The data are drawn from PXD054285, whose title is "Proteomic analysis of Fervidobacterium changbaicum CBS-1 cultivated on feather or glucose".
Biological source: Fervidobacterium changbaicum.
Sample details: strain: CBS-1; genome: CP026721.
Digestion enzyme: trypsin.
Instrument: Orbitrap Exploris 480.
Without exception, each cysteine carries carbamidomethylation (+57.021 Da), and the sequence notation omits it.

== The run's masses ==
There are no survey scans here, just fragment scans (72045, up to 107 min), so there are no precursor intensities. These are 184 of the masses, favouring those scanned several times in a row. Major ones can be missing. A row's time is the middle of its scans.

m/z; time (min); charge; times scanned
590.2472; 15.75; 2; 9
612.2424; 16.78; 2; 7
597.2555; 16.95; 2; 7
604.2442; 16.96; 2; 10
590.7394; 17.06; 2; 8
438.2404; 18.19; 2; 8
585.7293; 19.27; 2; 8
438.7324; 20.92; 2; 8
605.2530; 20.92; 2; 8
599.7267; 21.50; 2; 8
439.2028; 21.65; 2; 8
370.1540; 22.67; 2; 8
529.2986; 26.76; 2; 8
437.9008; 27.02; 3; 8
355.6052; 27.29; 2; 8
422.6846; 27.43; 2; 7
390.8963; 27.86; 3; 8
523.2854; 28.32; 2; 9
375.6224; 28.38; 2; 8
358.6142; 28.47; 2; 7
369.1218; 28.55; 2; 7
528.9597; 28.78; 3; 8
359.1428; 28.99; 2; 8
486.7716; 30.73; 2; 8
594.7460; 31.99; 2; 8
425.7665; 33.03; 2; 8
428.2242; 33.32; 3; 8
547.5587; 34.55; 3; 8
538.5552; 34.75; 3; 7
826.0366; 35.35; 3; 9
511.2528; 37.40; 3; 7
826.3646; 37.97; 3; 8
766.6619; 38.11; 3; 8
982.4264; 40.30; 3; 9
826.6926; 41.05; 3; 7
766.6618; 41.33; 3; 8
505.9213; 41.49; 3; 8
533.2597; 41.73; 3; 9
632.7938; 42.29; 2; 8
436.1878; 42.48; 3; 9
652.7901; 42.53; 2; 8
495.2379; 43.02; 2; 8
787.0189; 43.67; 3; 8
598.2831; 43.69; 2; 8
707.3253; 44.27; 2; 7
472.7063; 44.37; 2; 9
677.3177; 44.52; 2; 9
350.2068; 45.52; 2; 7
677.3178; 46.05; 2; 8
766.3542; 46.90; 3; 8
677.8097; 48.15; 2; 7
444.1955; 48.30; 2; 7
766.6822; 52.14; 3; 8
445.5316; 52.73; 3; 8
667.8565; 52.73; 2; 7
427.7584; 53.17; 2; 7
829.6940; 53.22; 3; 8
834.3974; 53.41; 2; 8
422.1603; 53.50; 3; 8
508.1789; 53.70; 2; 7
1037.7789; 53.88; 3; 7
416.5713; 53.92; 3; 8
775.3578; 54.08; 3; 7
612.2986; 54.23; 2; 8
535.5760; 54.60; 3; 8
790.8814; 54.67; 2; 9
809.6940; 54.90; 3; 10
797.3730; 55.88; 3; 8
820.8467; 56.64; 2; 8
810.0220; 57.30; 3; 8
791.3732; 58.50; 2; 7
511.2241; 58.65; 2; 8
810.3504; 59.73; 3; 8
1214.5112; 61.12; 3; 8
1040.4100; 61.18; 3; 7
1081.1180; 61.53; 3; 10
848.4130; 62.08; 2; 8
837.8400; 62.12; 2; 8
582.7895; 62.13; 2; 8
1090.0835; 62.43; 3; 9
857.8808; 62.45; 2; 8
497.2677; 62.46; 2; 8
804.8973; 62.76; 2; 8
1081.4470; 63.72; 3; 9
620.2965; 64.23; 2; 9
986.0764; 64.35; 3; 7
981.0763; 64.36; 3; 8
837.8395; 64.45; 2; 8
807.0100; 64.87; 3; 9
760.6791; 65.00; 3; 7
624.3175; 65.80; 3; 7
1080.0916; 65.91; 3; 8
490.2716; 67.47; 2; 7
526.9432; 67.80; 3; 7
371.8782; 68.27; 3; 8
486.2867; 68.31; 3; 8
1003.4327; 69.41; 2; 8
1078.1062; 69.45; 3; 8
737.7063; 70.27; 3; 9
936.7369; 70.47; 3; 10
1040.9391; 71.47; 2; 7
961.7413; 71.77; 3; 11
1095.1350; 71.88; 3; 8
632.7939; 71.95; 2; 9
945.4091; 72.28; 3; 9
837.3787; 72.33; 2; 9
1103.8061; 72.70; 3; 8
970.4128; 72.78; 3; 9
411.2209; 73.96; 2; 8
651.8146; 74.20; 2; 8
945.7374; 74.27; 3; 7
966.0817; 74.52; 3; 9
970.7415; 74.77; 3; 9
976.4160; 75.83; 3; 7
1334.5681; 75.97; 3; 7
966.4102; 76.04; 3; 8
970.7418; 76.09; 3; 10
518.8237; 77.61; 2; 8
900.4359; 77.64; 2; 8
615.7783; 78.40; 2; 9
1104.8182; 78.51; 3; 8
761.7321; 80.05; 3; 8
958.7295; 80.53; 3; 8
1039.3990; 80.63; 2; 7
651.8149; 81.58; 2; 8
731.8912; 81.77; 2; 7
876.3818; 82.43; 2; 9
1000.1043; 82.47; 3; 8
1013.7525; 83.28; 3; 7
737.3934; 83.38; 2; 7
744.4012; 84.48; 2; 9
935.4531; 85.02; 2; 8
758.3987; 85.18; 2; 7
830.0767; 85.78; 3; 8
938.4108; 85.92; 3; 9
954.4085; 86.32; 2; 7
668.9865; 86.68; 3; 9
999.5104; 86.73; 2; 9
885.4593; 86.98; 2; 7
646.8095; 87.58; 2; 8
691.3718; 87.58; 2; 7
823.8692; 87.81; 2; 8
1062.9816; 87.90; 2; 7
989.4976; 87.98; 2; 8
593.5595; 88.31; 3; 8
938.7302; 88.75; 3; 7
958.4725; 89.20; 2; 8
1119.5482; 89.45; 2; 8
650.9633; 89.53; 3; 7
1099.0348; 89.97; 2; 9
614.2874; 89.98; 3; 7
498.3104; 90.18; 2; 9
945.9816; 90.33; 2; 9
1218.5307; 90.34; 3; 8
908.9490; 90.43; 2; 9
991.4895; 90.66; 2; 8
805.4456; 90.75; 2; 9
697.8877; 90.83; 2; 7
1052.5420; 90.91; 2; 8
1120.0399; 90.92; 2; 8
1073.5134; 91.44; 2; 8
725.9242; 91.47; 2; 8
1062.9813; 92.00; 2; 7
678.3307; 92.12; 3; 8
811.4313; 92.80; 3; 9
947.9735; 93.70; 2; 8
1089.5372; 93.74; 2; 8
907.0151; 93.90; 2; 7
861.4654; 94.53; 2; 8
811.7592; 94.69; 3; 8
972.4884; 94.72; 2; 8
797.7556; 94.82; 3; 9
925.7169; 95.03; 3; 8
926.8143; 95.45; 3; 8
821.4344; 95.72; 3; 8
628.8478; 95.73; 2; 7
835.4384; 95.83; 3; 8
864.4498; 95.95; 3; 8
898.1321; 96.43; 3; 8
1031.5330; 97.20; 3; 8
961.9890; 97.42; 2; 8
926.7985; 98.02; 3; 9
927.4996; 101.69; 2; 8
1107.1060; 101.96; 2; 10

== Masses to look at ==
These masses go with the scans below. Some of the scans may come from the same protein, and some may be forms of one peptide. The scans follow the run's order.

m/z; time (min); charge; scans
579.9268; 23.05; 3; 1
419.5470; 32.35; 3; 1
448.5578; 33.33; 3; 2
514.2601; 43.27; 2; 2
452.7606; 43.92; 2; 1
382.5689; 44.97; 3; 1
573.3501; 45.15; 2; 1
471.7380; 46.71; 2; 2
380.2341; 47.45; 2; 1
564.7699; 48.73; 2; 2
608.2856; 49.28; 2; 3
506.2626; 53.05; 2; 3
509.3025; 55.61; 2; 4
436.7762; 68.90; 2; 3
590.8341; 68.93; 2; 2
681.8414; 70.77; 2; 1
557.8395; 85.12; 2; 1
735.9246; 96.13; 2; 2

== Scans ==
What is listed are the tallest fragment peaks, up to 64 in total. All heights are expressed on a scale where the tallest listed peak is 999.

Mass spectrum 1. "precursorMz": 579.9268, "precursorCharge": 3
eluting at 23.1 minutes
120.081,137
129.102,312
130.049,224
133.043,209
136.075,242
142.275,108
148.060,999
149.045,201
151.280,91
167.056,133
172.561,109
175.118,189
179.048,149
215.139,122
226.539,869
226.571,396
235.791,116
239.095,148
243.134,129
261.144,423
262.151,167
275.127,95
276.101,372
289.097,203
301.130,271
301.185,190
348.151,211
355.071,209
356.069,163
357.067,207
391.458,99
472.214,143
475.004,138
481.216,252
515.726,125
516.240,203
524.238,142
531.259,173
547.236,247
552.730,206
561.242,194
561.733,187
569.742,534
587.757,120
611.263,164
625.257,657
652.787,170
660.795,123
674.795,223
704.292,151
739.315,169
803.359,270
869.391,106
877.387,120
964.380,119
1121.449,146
Best hit: YHHHEVGTCQVEIE
Est. probability: 0.99
Other possibilities: none
Protein: Type I glutamate--ammonia ligase (glnA, A0ABX5QTI6)
Peak assignments: y1 at 148.060, b10²⁺ at 625.257, y2 at 261.144, b2 at 301.130, b6 at 803.359, b8²⁺ at 481.216, Imm-Y at 136.075, y1-H2O at 130.049, b11²⁺ at 674.795, Imm-C(cam) at 133.043, b9²⁺ at 561.242, b12²⁺ at 739.315, b5 at 704.292, b9 at 1121.449, b8-H2O²⁺ at 472.214, y2-H2O at 243.134

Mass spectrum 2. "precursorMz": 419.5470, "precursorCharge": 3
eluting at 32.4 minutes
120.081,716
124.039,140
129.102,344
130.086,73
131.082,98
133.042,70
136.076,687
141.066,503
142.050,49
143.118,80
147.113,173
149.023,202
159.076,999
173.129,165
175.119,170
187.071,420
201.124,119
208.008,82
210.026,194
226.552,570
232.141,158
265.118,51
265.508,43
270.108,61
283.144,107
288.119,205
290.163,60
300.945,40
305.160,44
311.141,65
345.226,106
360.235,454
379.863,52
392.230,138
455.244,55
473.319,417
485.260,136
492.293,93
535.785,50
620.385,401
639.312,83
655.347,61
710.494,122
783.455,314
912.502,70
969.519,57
Best hit: GETGEYFIGRK
Est. probability: 0.99
Other possibilities: none
Protein: Type I glutamate--ammonia ligase (glnA, A0ABX5QTI6)
Peak assignments: a2 at 159.076, Imm-F at 120.081, Imm-Y at 136.076, y3 at 360.235, b2 at 187.071, y4 at 473.319, y5 at 620.385, y1-H2O at 129.102, y6 at 783.455, b3 at 288.119, y1 at 147.113, y6²⁺ at 392.230, y8²⁺ at 485.260, int(YF-CO) at 283.144, y1-NH3 at 130.086, y7 at 912.502, int(YF) at 311.141, b3-H2O at 270.108, y8 at 969.519, y9²⁺ at 535.785

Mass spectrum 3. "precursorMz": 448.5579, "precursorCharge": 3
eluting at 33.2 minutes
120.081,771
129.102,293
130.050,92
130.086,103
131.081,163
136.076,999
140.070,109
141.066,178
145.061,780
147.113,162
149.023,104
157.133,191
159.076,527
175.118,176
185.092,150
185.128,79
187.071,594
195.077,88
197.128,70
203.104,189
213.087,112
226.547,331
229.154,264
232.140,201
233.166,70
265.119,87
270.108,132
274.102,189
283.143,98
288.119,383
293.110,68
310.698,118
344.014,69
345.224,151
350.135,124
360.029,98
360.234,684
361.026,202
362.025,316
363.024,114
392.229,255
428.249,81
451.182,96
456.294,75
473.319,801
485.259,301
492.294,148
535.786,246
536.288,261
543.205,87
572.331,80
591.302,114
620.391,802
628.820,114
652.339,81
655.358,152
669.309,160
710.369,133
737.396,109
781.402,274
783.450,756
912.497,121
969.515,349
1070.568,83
Against scan 2, the neutral mass is about 87.03 Da heavier. The peaks in common include scan 2's y4, y5, y6, y6²⁺, y7, y8, y8²⁺ and y9²⁺. Moved by the same mass: scan 2's b2 to 274.102 (b3 here).
Best hit: SGETGEYFIGRK
Est. probability: 0.99
Other possibilities: none
Protein: Type I glutamate--ammonia ligase (glnA, A0ABX5QTI6)
Peak assignments: Imm-Y at 136.076, y5 at 620.391, y4 at 473.319, b2 at 145.061, Imm-F at 120.081, y6 at 783.450, y3 at 360.234, int(GE) at 187.071, int(TG) at 159.076, int(GET) at 288.119, y8 at 969.515, y8²⁺ at 485.259, y1-H2O at 129.102, y9²⁺ isotope at 536.288, y6²⁺ at 392.229, y9²⁺ at 535.786, b3 at 274.102, int(TG-H2O) at 141.066, int(TG-CO) at 131.081, y1 at 147.113, int(GET-H2O) at 270.108, int(GEY) at 350.135, y7 at 912.497, y5²⁺ at 310.698, y10-H2O²⁺ at 591.302, y11²⁺ at 628.820, y1-NH3 at 130.086, int(TGEY) at 451.182, int(EY-CO) at 265.119, b6-H2O at 543.205, y9 at 1070.568, y4-NH3 at 456.294, int(EY) at 293.110

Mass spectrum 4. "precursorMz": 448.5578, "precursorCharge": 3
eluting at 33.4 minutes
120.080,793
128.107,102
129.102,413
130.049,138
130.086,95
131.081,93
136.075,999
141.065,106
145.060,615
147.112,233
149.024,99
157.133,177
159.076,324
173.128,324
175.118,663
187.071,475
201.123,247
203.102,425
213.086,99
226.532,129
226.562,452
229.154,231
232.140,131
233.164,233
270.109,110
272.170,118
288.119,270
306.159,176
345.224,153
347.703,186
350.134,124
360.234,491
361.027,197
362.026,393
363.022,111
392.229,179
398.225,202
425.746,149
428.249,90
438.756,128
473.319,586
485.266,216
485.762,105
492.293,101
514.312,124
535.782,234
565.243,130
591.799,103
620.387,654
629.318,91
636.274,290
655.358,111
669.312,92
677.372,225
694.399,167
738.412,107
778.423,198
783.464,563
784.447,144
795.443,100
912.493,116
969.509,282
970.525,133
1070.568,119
Same precursor as scan 3 and at about the same time. Shared peaks include that scan's y4, y5, y6²⁺, y7, y8, y8²⁺, y9 and y9²⁺.
Best hit: SGETGEYFIGRK
Est. probability: 0.99
Other possibilities: none
Protein: Type I glutamate--ammonia ligase (glnA, A0ABX5QTI6)
Peak assignments: Imm-Y at 136.075, Imm-F at 120.080, y5 at 620.387, b2 at 145.060, y4 at 473.319, y3 at 360.234, int(GE) at 187.071, y1-H2O at 129.102, int(TG) at 159.076, y8 at 969.509, int(GET) at 288.119, y9²⁺ at 535.782, y1 at 147.112, y8²⁺ at 485.266, y6²⁺ at 392.229, int(GEY) at 350.134, y9 at 1070.568, y7 at 912.493, int(GET-H2O) at 270.109, int(TG-H2O) at 141.065, y10-NH3²⁺ at 591.799, y1-NH3 at 130.086, int(TG-CO) at 131.081

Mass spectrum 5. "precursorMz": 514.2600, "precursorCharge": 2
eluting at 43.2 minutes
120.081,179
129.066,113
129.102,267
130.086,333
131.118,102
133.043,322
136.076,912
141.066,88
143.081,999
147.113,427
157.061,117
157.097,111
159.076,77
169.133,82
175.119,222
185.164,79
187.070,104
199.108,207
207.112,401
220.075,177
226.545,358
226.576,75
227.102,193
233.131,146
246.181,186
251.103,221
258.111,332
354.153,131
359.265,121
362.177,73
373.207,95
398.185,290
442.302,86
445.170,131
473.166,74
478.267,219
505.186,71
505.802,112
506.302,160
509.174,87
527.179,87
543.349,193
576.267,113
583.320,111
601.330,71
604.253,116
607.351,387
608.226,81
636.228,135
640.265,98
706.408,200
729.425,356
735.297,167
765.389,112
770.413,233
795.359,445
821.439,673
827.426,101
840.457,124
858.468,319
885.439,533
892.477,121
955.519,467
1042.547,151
Best hit: AADYTM[+15.9949]LVK
Est. probability: 0.50
Other possibilities: AADYTM[+15.9949]IVK (confidence 0.50)
Protein: Type I glutamate--ammonia ligase (glnA, A0ABX5QTI6)
Peak assignments for the first candidate: b2 at 143.081, Imm-Y at 136.076, y7-CH4SO at 821.439, y7 at 885.439, y1 at 147.113, y5 at 607.351, y1-NH3 at 130.086, b3 at 258.111, y1-H2O at 129.102, y6 at 770.413, y5-CH4SO at 543.349, y2 at 246.181, y4 at 506.302, y8-CH4SO at 892.477, y3 at 359.265, int(DYTM[+15.9949]) at 527.179, y4-CH4SO at 442.302, int(TM[+15.9949]L) at 362.177

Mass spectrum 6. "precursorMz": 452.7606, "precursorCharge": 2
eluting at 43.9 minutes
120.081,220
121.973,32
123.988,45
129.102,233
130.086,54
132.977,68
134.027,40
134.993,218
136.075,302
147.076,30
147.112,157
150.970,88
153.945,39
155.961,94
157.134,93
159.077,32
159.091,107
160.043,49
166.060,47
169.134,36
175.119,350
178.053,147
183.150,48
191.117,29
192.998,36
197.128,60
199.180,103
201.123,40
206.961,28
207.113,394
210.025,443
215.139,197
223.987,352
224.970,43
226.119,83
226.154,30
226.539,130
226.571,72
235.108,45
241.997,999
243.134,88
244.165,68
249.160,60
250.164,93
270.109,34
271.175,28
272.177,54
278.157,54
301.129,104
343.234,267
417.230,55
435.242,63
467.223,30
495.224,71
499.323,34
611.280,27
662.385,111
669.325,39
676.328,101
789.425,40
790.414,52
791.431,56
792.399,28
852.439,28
Best hit: LEYGVPVK
Est. probability: 0.65
Other possibilities: none of these (confidence 0.35)
Protein: Type I glutamate--ammonia ligase (glnA, A0ABX5QTI6), if the peptide is right
Peak assignments: Imm-Y at 136.075, y3 at 343.234, y1-H2O at 129.102, a2 at 215.139, y1 at 147.112, y6 at 662.385, y5²⁺ at 250.164, b2 at 243.134, y7 at 791.431, y1-NH3 at 130.086, y5 at 499.323

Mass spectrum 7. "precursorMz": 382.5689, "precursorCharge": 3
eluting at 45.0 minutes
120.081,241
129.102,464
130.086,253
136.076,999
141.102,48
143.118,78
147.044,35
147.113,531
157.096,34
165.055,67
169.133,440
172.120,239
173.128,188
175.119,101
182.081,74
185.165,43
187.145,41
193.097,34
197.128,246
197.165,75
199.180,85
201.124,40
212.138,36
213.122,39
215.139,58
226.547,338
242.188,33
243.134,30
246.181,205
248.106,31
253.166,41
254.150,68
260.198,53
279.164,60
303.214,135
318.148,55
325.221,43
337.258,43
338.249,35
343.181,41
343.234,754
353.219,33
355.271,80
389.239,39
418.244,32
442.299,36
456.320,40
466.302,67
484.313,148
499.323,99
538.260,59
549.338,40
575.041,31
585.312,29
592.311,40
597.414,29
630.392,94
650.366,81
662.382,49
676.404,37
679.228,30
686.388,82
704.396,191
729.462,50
Best hit: KLLEYGVPVK
Est. probability: 0.99
Other possibilities: none
Protein: Type I glutamate--ammonia ligase (glnA, A0ABX5QTI6)
Peak assignments: Imm-Y at 136.076, y3 at 343.234, y1 at 147.113, y1-H2O at 129.102, b3-H2O²⁺ at 169.133, y1-NH3 at 130.086, int(VP) at 197.128, y3²⁺ at 172.120, y2 at 246.181, b6 at 704.396, b4 at 484.313, y5 at 499.323, b6-H2O at 686.388, b3 at 355.271, int(GVP) at 254.150, b4-H2O at 466.302, int(LE-CO) at 215.139, y6 at 662.382, y3-H2O at 325.221, b3-H2O at 337.258, a4 at 456.320, a6 at 676.404, y4 at 442.299, b3-NH3 at 338.249, int(GV) at 157.096, int(GVPV) at 353.219, b2 at 242.188, int(LE) at 243.134

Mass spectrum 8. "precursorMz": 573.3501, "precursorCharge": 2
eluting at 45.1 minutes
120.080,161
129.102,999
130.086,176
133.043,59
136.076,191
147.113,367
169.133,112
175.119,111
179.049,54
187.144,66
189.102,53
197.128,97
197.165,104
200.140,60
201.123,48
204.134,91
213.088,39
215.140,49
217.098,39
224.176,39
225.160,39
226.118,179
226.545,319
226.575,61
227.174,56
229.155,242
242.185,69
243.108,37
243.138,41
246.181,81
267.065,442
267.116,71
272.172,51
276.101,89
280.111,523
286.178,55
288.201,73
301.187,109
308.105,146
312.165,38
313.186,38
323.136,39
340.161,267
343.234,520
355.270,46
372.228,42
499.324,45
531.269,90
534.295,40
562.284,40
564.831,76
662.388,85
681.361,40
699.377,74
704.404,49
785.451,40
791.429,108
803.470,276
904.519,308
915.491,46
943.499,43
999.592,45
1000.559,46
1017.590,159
The same neutral mass as scan 7, at another charge and at about the same time. Recurring here: scan 7's b2, b3, b6, y1, y2, y3, y5 and y6.
Best hit: KLLEYGVPVK
Est. probability: 0.99
Other possibilities: none
Protein: Type I glutamate--ammonia ligase (glnA, A0ABX5QTI6)
Peak assignments: y1-H2O at 129.102, y3 at 343.234, y1 at 147.113, y8 at 904.519, b7 at 803.470, y2-NH3 at 229.155, Imm-Y at 136.076, y1-NH3 at 130.086, y9 at 1017.590, y7 at 791.429, y6 at 662.388, y2 at 246.181, parent-NH3²⁺ at 564.831, b2 at 242.185, b6 at 704.404, b3 at 355.270, y9-NH3 at 1000.559, b9 at 999.592, y5 at 499.324, b7-H2O at 785.451, b2-H2O at 224.176, b2-NH3 at 225.160

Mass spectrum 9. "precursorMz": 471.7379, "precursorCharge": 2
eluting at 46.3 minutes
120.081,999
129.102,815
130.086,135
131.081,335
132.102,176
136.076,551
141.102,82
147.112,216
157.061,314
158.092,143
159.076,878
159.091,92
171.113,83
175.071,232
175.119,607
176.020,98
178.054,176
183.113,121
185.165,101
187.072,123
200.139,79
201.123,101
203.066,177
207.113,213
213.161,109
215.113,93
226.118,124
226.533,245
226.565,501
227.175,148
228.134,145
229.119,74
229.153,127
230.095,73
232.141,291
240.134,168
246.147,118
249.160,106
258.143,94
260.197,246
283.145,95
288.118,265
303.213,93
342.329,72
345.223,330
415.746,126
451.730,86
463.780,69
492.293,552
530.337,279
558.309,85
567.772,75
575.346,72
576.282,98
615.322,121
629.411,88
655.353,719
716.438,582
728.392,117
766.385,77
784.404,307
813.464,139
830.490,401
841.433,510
Best hit: TGEYFIGR
Est. probability: 0.99
Other possibilities: none
Protein: Type I glutamate--ammonia ligase (glnA, A0ABX5QTI6)
Peak assignments: Imm-F at 120.081, b2 at 159.076, y5 at 655.353, y1 at 175.119, y4 at 492.293, Imm-Y at 136.076, a2 at 131.081, y3 at 345.223, y6 at 784.404, y2 at 232.141, b3 at 288.118, y1-NH3 at 158.092, int(GE) at 187.072, y2-NH3 at 215.113, int(IG) at 171.113, y6-H2O at 766.385

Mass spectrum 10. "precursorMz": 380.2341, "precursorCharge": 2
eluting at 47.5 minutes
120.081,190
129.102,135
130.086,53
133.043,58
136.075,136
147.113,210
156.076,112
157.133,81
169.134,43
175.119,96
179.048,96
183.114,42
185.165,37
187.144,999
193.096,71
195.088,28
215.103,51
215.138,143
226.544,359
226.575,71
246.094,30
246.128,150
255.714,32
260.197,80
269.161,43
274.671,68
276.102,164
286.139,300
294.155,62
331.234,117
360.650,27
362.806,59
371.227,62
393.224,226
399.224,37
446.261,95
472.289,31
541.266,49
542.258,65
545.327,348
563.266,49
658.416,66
Best hit: TLVDALK
Est. probability: 0.99
Other possibilities: none
Protein: Type I glutamate--ammonia ligase (glnA, A0ABX5QTI6)
Peak assignments: a2 at 187.144, y5 at 545.327, int(VDA) at 286.139, y1 at 147.113, b2 at 215.138, y1-H2O at 129.102, y3 at 331.234, y4 at 446.261, y2 at 260.197, y6 at 658.416, parent-H2O²⁺ at 371.227, y1-NH3 at 130.086, int(VD) at 215.103, int(LVDA) at 399.224

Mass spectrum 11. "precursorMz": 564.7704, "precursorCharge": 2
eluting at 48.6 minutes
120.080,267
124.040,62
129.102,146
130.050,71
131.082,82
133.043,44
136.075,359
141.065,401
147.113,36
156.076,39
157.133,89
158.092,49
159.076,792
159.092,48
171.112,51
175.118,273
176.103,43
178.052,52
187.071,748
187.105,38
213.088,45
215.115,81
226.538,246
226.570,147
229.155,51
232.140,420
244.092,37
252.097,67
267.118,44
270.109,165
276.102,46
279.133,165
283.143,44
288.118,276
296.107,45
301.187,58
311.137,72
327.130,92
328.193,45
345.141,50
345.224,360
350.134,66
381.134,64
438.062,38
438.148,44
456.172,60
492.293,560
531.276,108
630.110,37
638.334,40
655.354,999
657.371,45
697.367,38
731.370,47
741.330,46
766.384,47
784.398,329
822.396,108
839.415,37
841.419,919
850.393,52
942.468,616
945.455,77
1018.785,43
Compared with scan 2, this peptide measures about 128.09 Da lighter. Recurring here: scan 2's b2 and b3. Moved by the same mass: scan 2's y3 to 232.140 (y2 here), y4 to 345.224 (y3 here), y5 to 492.293 (y4 here), y6 to 655.354 (y5 here), y7 to 784.398 (y6 here).
Best hit: GETGEYFIGR
Est. probability: 0.99
Other possibilities: none
Protein: Type I glutamate--ammonia ligase (glnA, A0ABX5QTI6)
Peak assignments: y5 at 655.354, y7 at 841.419, a2 at 159.076, b2 at 187.071, y8 at 942.468, y4 at 492.293, y2 at 232.140, y3 at 345.224, Imm-Y at 136.075, y6 at 784.398, b3 at 288.118, y1 at 175.118, Imm-F at 120.080, b3-H2O at 270.109, b4-H2O at 327.130, y2-NH3 at 215.115, int(YF) at 311.137, int(GEY) at 350.134, b5-H2O at 456.172, int(IG) at 171.112, b4 at 345.141, y1-NH3 at 158.092, y6-H2O at 766.384, int(YF-CO) at 283.143, y5-NH3 at 638.334

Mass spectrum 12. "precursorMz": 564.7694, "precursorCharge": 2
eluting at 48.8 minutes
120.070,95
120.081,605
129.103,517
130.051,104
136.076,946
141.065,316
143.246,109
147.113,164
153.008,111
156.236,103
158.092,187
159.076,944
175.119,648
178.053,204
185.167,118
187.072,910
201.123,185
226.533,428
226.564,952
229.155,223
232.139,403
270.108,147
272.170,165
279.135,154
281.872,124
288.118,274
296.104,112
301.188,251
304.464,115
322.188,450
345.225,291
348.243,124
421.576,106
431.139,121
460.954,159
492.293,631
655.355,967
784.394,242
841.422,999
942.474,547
Same precursor as scan 11 and at about the same time. The peaks in common include scan 11's y1, y2, y3, y4, y5, y6, y7 and y8.
Best hit: GETGEYFIGR
Est. probability: 0.99
Other possibilities: none
Protein: Type I glutamate--ammonia ligase (glnA, A0ABX5QTI6)
Peak assignments: y7 at 841.422, y5 at 655.355, Imm-Y at 136.076, a2 at 159.076, b2 at 187.072, y1 at 175.119, y4 at 492.293, Imm-F at 120.081, y8 at 942.474, y2 at 232.139, y3 at 345.225, b3 at 288.118, y6 at 784.394, y1-NH3 at 158.092, b3-H2O at 270.108

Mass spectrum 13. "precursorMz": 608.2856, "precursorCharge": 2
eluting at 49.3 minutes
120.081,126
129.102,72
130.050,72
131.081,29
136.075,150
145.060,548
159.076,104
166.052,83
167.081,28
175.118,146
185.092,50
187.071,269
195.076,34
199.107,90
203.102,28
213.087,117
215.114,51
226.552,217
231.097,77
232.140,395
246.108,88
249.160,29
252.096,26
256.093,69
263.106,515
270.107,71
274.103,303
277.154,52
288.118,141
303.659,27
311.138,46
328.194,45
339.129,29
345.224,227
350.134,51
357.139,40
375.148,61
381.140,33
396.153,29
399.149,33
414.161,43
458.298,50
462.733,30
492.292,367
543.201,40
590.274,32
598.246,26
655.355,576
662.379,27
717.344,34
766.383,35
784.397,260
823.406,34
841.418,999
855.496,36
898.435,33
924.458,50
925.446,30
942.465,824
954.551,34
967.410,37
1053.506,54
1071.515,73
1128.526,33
Against scan 11, the neutral mass is about 87.03 Da heavier. The peaks in common include scan 11's y1, y2, y3, y4, y5, y6, y7 and y8. Moved by the same mass: that scan's b2 to 274.103 (b3 here), b3 to 375.148 (b4 here).
Best hit: SGETGEYFIGR
Est. probability: 0.99
Other possibilities: none
Protein: Type I glutamate--ammonia ligase (glnA, A0ABX5QTI6)
Peak assignments: y7 at 841.418, y8 at 942.465, y5 at 655.355, b2 at 145.060, y2 at 232.140, y4 at 492.292, b3 at 274.103, int(GE) at 187.071, y6 at 784.397, y3 at 345.224, Imm-Y at 136.075, y1 at 175.118, int(GET) at 288.118, Imm-F at 120.081, int(ET-H2O) at 213.087, int(TG) at 159.076, a3 at 246.108, int(ET) at 231.097, y9 at 1071.515, int(GET-H2O) at 270.107, b3-H2O at 256.093, b4 at 375.148, y9-H2O at 1053.506, int(GEY) at 350.134, y2-NH3 at 215.114, y8-H2O at 924.458, int(YF) at 311.138, y3-NH3 at 328.194, b5-H2O at 414.161, b4-H2O at 357.139, b6-H2O at 543.201, y6-H2O at 766.383, y7-H2O at 823.406, y10 at 1128.526, y8-H2O²⁺ at 462.733, y8-NH3 at 925.446, int(TG-CO) at 131.081, int(ET-CO) at 203.102

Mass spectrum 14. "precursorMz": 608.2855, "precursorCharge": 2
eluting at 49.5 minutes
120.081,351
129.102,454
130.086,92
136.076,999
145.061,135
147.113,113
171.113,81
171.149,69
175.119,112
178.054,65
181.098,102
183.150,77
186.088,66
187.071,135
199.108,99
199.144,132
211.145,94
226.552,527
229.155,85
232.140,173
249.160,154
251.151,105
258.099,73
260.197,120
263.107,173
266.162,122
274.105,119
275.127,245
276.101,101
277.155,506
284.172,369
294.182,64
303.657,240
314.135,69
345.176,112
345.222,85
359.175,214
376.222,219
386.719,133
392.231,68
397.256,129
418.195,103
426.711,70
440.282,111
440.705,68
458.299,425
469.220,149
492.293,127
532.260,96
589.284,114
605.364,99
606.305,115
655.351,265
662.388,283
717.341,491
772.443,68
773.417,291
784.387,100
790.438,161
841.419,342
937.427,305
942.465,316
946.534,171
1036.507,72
Same precursor as scan 13 and at about the same time. Recurring here: that scan's y1, y2, y3, y4, y5, y6, y7 and y8.
Best hit: SGETGEYFIGR
Est. probability: 0.99
Other possibilities: none
Protein: Type I glutamate--ammonia ligase (glnA, A0ABX5QTI6)
Peak assignments: Imm-Y at 136.076, Imm-F at 120.081, y7 at 841.419, y8 at 942.465, y5 at 655.351, y2 at 232.140, b2 at 145.061, y4 at 492.293, b3 at 274.105, y1 at 175.119, y6 at 784.387, y3 at 345.222

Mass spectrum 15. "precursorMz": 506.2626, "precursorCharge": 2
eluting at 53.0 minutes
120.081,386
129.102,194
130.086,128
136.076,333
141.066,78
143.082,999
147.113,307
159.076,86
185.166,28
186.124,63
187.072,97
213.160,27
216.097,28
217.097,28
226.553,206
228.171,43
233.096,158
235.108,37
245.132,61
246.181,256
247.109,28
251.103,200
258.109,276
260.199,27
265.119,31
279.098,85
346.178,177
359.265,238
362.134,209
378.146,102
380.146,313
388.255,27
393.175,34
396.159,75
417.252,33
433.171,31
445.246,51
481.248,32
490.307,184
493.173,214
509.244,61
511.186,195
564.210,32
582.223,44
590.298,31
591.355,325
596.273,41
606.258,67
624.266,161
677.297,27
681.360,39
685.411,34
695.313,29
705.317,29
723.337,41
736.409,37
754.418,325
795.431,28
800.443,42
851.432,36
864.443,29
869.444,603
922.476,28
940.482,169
Best hit: AADYTMLVK
Est. probability: 0.50
Other possibilities: AADYTMIVK (confidence 0.50)
Protein: Type I glutamate--ammonia ligase (glnA, A0ABX5QTI6)
Peak assignments for the first candidate: b2 at 143.082, y7 at 869.444, Imm-Y at 136.076, y5 at 591.355, y6 at 754.418, int(DYT) at 380.146, y1 at 147.113, b3 at 258.109, y2 at 246.181, y3 at 359.265, int(DYT-H2O) at 362.134, int(DY-CO) at 251.103, int(DYTM) at 511.186, y1-H2O at 129.102, y4 at 490.307, int(TML) at 346.178, y8 at 940.482, int(TM) at 233.096, y1-NH3 at 130.086, int(YTM-H2O) at 378.146, int(AD) at 187.072, int(AD-CO) at 159.076, int(DY) at 279.098, int(YTM) at 396.159, int(ML) at 245.132, int(YTML) at 509.244, int(TMLV) at 445.246, y2-H2O at 228.171, y6-H2O at 736.409, y7-H2O at 851.432, int(YT) at 265.119, y8-H2O at 922.476, int(LV-CO) at 185.166, int(YT-H2O) at 247.109, int(LV) at 213.160

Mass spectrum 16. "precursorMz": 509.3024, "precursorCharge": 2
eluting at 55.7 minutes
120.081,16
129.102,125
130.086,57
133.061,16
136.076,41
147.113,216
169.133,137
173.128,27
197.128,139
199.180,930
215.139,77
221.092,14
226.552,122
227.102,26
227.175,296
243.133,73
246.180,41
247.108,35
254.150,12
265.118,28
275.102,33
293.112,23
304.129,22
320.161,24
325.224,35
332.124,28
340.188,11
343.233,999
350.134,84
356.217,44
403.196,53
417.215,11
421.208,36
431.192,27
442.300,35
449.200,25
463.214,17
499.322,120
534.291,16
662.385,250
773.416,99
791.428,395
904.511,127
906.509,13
Relative to scan 7, the neutral mass is about 128.09 Da lighter. Recurring here: that scan's y1, y2, y3, y4, y5 and y6. Shifted by that mass: scan 7's b3 to 227.175 (b2 here), b4 to 356.217 (b3 here).
Best hit: LLEYGVPVK
Est. probability: 0.99
Other possibilities: none
Protein: Type I glutamate--ammonia ligase (glnA, A0ABX5QTI6)
Peak assignments: y3 at 343.233, a2 at 199.180, y7 at 791.428, b2 at 227.175, y6 at 662.385, y1 at 147.113, int(VP) at 197.128, int(VP-CO) at 169.133, y8 at 904.511, y1-H2O at 129.102, y5 at 499.322, y7-H2O at 773.416, int(EYG) at 350.134, int(LE-CO) at 215.139, int(LE) at 243.133, y1-NH3 at 130.086, b3 at 356.217, y2 at 246.180, Imm-Y at 136.076, y4 at 442.300, y3-H2O at 325.224, int(EY-H2O) at 275.102, int(EY-CO) at 265.118, int(EYG-H2O) at 332.124, int(EYGV) at 449.200, int(YGV) at 320.161, int(EY) at 293.112, int(LEYG) at 463.214, int(YG) at 221.092, int(GVP) at 254.150, int(YGVP) at 417.215

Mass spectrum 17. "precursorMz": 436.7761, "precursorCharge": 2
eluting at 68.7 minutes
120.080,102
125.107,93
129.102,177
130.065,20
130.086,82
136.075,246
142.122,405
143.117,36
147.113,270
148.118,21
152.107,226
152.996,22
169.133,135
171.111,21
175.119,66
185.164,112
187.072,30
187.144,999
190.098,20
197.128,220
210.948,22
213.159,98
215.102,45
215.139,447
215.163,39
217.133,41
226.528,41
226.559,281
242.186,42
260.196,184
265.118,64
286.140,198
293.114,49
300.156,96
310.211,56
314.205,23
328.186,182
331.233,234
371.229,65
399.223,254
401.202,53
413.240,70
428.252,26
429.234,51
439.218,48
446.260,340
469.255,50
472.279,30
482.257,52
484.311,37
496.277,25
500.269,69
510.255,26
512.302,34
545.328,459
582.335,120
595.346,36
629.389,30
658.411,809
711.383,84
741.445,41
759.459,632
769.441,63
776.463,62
Against scan 10, the neutral mass is about 113.08 Da heavier. Shared peaks include scan 10's y1, y2, y3, y4, y5 and y6.
Best hit: LTLVDALK
Est. probability: 0.99
Other possibilities: none
Protein: Type I glutamate--ammonia ligase (glnA, A0ABX5QTI6)
Peak assignments: a2 at 187.144, y6 at 658.411, y7 at 759.459, y5 at 545.328, b2 at 215.139, y4 at 446.260, y1 at 147.113, int(LVDA) at 399.223, y3 at 331.233, b2-H2O at 197.128, int(VDA) at 286.140, y2 at 260.196, int(LVD) at 328.186, y1-H2O at 129.102, int(LV-CO) at 185.164, int(LV) at 213.159, int(DAL) at 300.156, y1-NH3 at 130.086, y7-H2O²⁺ at 371.229, b3-H2O at 310.211, y4-NH3 at 429.234, int(VD) at 215.102, y2-H2O at 242.186, y7-H2O at 741.445, b6-H2O at 595.346, int(DA) at 187.072, y4-H2O at 428.252, y3-NH3 at 314.205

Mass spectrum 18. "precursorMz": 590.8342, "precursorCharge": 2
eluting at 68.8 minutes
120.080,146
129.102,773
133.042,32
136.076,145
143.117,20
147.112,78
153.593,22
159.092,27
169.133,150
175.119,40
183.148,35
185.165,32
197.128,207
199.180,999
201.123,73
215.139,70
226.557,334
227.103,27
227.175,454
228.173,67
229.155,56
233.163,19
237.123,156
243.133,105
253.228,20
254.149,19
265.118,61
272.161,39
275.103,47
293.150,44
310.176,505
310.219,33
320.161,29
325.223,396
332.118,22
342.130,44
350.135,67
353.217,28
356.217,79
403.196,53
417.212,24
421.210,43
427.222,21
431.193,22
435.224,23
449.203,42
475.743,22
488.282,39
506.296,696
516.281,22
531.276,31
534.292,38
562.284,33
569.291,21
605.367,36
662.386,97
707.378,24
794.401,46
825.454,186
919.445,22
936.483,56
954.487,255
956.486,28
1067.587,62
Relative to scan 16, the neutral mass is about 163.06 Da heavier. Shared peaks include scan 16's b2 and b3. Moved by the same mass: scan 16's y1 to 310.176 (y2 here), y3 to 506.296 (y4 here), y4 to 605.367 (y5 here), y5 to 662.386 (y6 here), y6 to 825.454 (y7 here).
Best hit: LLEYGVPVKY
Est. probability: 0.99
Other possibilities: none
Protein: Type I glutamate--ammonia ligase (glnA, A0ABX5QTI6)
Peak assignments: a2 at 199.180, y4 at 506.296, y2 at 310.176, b2 at 227.175, int(PVK) at 325.223, y8 at 954.487, int(VP) at 197.128, y7 at 825.454, int(VP-CO) at 169.133, Imm-Y at 136.076, int(LE) at 243.133, y6 at 662.386, b3 at 356.217, int(LE-CO) at 215.139, int(EYG) at 350.135, y8-H2O at 936.483, y2-NH3 at 293.150, int(EYGV) at 449.203, y9²⁺ at 534.292, y5 at 605.367, int(YGV) at 320.161, int(GVPV) at 353.217, int(YGVP) at 417.212, int(GVP) at 254.149

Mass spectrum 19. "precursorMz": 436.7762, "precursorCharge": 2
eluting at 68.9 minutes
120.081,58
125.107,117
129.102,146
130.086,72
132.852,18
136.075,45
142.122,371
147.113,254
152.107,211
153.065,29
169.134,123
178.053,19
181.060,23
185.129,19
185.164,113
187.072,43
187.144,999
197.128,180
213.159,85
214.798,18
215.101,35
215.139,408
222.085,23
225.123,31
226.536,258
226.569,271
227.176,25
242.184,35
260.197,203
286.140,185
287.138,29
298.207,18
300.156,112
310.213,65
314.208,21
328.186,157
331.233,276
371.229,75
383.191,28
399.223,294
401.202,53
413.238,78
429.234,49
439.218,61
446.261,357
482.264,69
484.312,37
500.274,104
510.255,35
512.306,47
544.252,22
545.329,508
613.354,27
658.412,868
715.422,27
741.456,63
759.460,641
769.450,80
The same precursor as scan 17 and at about the same time. Shared peaks include that scan's b2, y1, y2, y3, y4, y5, y6 and y7.
Best hit: LTLVDALK
Est. probability: 0.99
Other possibilities: none
Protein: Type I glutamate--ammonia ligase (glnA, A0ABX5QTI6)
Peak assignments: a2 at 187.144, y6 at 658.412, y7 at 759.460, y5 at 545.329, b2 at 215.139, y4 at 446.261, int(LVDA) at 399.223, y3 at 331.233, y1 at 147.113, y2 at 260.197, int(VDA) at 286.140, b2-H2O at 197.128, int(LVD) at 328.186, y1-H2O at 129.102, int(LV-CO) at 185.164, int(DAL) at 300.156, int(LV) at 213.159, y7-H2O²⁺ at 371.229, y1-NH3 at 130.086, b3-H2O at 310.213, y7-H2O at 741.456, y4-NH3 at 429.234, int(DA) at 187.072, int(VD) at 215.101, y2-H2O at 242.184, b6 at 613.354, y3-NH3 at 314.208, int(AL) at 185.129

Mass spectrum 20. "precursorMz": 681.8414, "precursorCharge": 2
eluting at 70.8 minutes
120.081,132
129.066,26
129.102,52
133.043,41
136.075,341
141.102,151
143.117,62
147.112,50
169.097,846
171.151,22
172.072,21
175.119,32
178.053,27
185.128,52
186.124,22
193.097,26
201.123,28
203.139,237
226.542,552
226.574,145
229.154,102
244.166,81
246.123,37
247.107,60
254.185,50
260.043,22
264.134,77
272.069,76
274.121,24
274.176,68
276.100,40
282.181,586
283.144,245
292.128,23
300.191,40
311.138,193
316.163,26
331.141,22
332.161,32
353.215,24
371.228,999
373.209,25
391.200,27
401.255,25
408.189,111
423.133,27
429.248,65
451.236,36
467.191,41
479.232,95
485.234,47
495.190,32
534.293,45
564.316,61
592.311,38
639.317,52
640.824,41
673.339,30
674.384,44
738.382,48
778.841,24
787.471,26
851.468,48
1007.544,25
Best hit: QYGYLVTFM[+15.9949]PK
Est. probability: 0.45
Other possibilities: QYGYIVTFM[+15.9949]PK (confidence 0.45)
Protein: Type I glutamate--ammonia ligase (glnA, A0ABX5QTI6)
Peak assignments for the first candidate: Imm-Y at 136.075, Imm-F at 120.081, y2 at 244.166, a2 at 264.134, y5 at 639.317, y1-H2O at 129.102, y1 at 147.112, y7 at 851.468, y6 at 738.382, y6-CH4SO at 674.384, b4-NH3 at 495.190, y3 at 391.200, y7-CH4SO at 787.471, b2-H2O at 274.121, b2 at 292.128, b3-H2O at 331.141

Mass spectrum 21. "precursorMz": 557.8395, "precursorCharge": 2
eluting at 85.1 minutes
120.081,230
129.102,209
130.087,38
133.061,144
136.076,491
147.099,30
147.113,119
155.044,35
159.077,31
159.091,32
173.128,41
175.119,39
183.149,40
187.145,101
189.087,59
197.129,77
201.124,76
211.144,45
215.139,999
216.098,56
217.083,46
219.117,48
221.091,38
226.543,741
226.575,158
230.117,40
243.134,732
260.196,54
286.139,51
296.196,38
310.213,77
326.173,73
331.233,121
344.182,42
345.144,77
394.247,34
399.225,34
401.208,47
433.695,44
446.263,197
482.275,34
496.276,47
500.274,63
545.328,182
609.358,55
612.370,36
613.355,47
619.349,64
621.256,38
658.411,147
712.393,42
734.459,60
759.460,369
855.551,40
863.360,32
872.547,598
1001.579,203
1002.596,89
Compared with scan 19, this peptide measures about 242.13 Da heavier. Shared peaks include that scan's y1, y2, y3, y4, y5, y6 and y7.
Best hit: IELTLVDALK
Est. probability: 0.99
Other possibilities: none
Protein: Type I glutamate--ammonia ligase (glnA, A0ABX5QTI6)
Peak assignments: a2 at 215.139, b2 at 243.134, y8 at 872.547, y7 at 759.460, y1-H2O at 129.102, y9 at 1001.579, y4 at 446.263, y5 at 545.328, y6 at 658.411, y3 at 331.233, y1 at 147.113, y2 at 260.196, int(VDA) at 286.139, int(ELT) at 344.182, y1-NH3 at 130.087, int(LVDA) at 399.225

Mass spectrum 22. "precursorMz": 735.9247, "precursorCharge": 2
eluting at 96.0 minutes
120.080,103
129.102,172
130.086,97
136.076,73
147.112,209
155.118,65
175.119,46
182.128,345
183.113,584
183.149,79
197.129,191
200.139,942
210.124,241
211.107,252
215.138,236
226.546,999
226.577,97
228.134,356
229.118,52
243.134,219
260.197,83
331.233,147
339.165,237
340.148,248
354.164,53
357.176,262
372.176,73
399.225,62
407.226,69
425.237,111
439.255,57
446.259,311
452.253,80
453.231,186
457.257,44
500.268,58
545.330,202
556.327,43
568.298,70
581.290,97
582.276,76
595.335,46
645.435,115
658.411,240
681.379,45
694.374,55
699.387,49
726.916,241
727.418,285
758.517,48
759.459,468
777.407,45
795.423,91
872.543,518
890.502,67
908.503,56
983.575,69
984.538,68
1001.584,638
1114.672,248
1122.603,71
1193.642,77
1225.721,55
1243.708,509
Against scan 21, the neutral mass is about 356.17 Da heavier. Shared peaks include scan 21's y2, y3, y4, y5, y6, y7, y8 and y9.
Best hit: QVEIELTLVDALK
Est. probability: 0.99
Other possibilities: none
Protein: Type I glutamate--ammonia ligase (glnA, A0ABX5QTI6)
Peak assignments: a2 at 200.139, y9 at 1001.584, y8 at 872.543, y11 at 1243.708, y7 at 759.459, b2 at 228.134, y4 at 446.259, parent-H2O²⁺ isotope at 727.418, b3 at 357.176, b2-NH3 at 211.107, y10 at 1114.672, b3-NH3 at 340.148, parent-H2O²⁺ at 726.916, b2-H2O at 210.124, y6 at 658.411, b3-H2O at 339.165, int(LT) at 215.138, int(EI) at 243.134, y1 at 147.112, y5 at 545.330, int(LT-H2O) at 197.129, b4-NH3 at 453.231, y1-H2O at 129.102, y3 at 331.233, y1-NH3 at 130.086, b5-H2O at 581.290, b7-H2O at 795.423, y2 at 260.197, b4-H2O at 452.253, b11-H2O at 1193.642, b5-NH3 at 582.276, int(EIE) at 372.176, b10-H2O at 1122.603, y9-H2O at 983.575, int(LVDA) at 399.225, b8-H2O at 908.503, b6-H2O at 694.374, int(EIE-H2O) at 354.164, int(VE) at 229.118

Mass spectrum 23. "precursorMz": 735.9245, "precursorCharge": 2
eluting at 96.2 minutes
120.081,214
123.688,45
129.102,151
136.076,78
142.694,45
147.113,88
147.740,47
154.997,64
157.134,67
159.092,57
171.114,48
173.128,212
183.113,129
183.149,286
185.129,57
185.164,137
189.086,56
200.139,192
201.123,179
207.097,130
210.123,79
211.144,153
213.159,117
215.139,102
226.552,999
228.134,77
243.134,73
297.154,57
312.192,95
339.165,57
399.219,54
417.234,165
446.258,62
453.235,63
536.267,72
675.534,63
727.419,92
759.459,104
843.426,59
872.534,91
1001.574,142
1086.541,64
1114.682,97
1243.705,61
The same precursor as scan 22 and at about the same time. Recurring here: scan 22's b2, y1, y4, y7, y8, y9, y10 and y11.
Best hit: QVEIELTLVDALK
Est. probability: 0.99
Other possibilities: none
Protein: Type I glutamate--ammonia ligase (glnA, A0ABX5QTI6)
Peak assignments: a2 at 200.139, y1-H2O at 129.102, y9 at 1001.574, y7 at 759.459, y10 at 1114.682, parent-NH3²⁺ at 727.419, y8 at 872.534, y1 at 147.113, b2-H2O at 210.123, b2 at 228.134, b4-NH3 at 453.235, y4 at 446.258, y11 at 1243.705, b3-H2O at 339.165, int(LVDA) at 399.219

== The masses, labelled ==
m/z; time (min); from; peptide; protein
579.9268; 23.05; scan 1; YHHHEVGTCQVEIE; glnA
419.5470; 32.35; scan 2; GETGEYFIGRK; glnA
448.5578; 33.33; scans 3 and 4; SGETGEYFIGRK; glnA
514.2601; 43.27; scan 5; AADYTM[+15.9949]LVK (I or L uncertain); glnA
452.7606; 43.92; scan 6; LEYGVPVK (uncertain); glnA, if the peptide is right
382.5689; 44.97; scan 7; KLLEYGVPVK; glnA
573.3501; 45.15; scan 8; KLLEYGVPVK; glnA
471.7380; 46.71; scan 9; TGEYFIGR; glnA
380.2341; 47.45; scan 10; TLVDALK; glnA
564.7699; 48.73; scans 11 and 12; GETGEYFIGR; glnA
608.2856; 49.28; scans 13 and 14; SGETGEYFIGR; glnA
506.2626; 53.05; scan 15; AADYTMLVK (I or L uncertain); glnA
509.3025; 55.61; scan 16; LLEYGVPVK; glnA
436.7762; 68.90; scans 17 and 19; LTLVDALK; glnA
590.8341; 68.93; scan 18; LLEYGVPVKY; glnA
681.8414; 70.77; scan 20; QYGYLVTFM[+15.9949]PK (I or L uncertain); glnA
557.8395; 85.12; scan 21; IELTLVDALK; glnA
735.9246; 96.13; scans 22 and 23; QVEIELTLVDALK; glnA

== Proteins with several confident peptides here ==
- Scans 1, 2, 3, 4, 5, 7, 8, 9, 10, 11, 12, 13, 14, 15, 16, 17, 18, 19, 20, 21, 22 and 23: 15 peptides of Type I glutamate--ammonia ligase (glnA, A0ABX5QTI6). These scans cover residues 158-169, 191-231 and 240-250 of its 456 residues. Scan 6 may belong here too.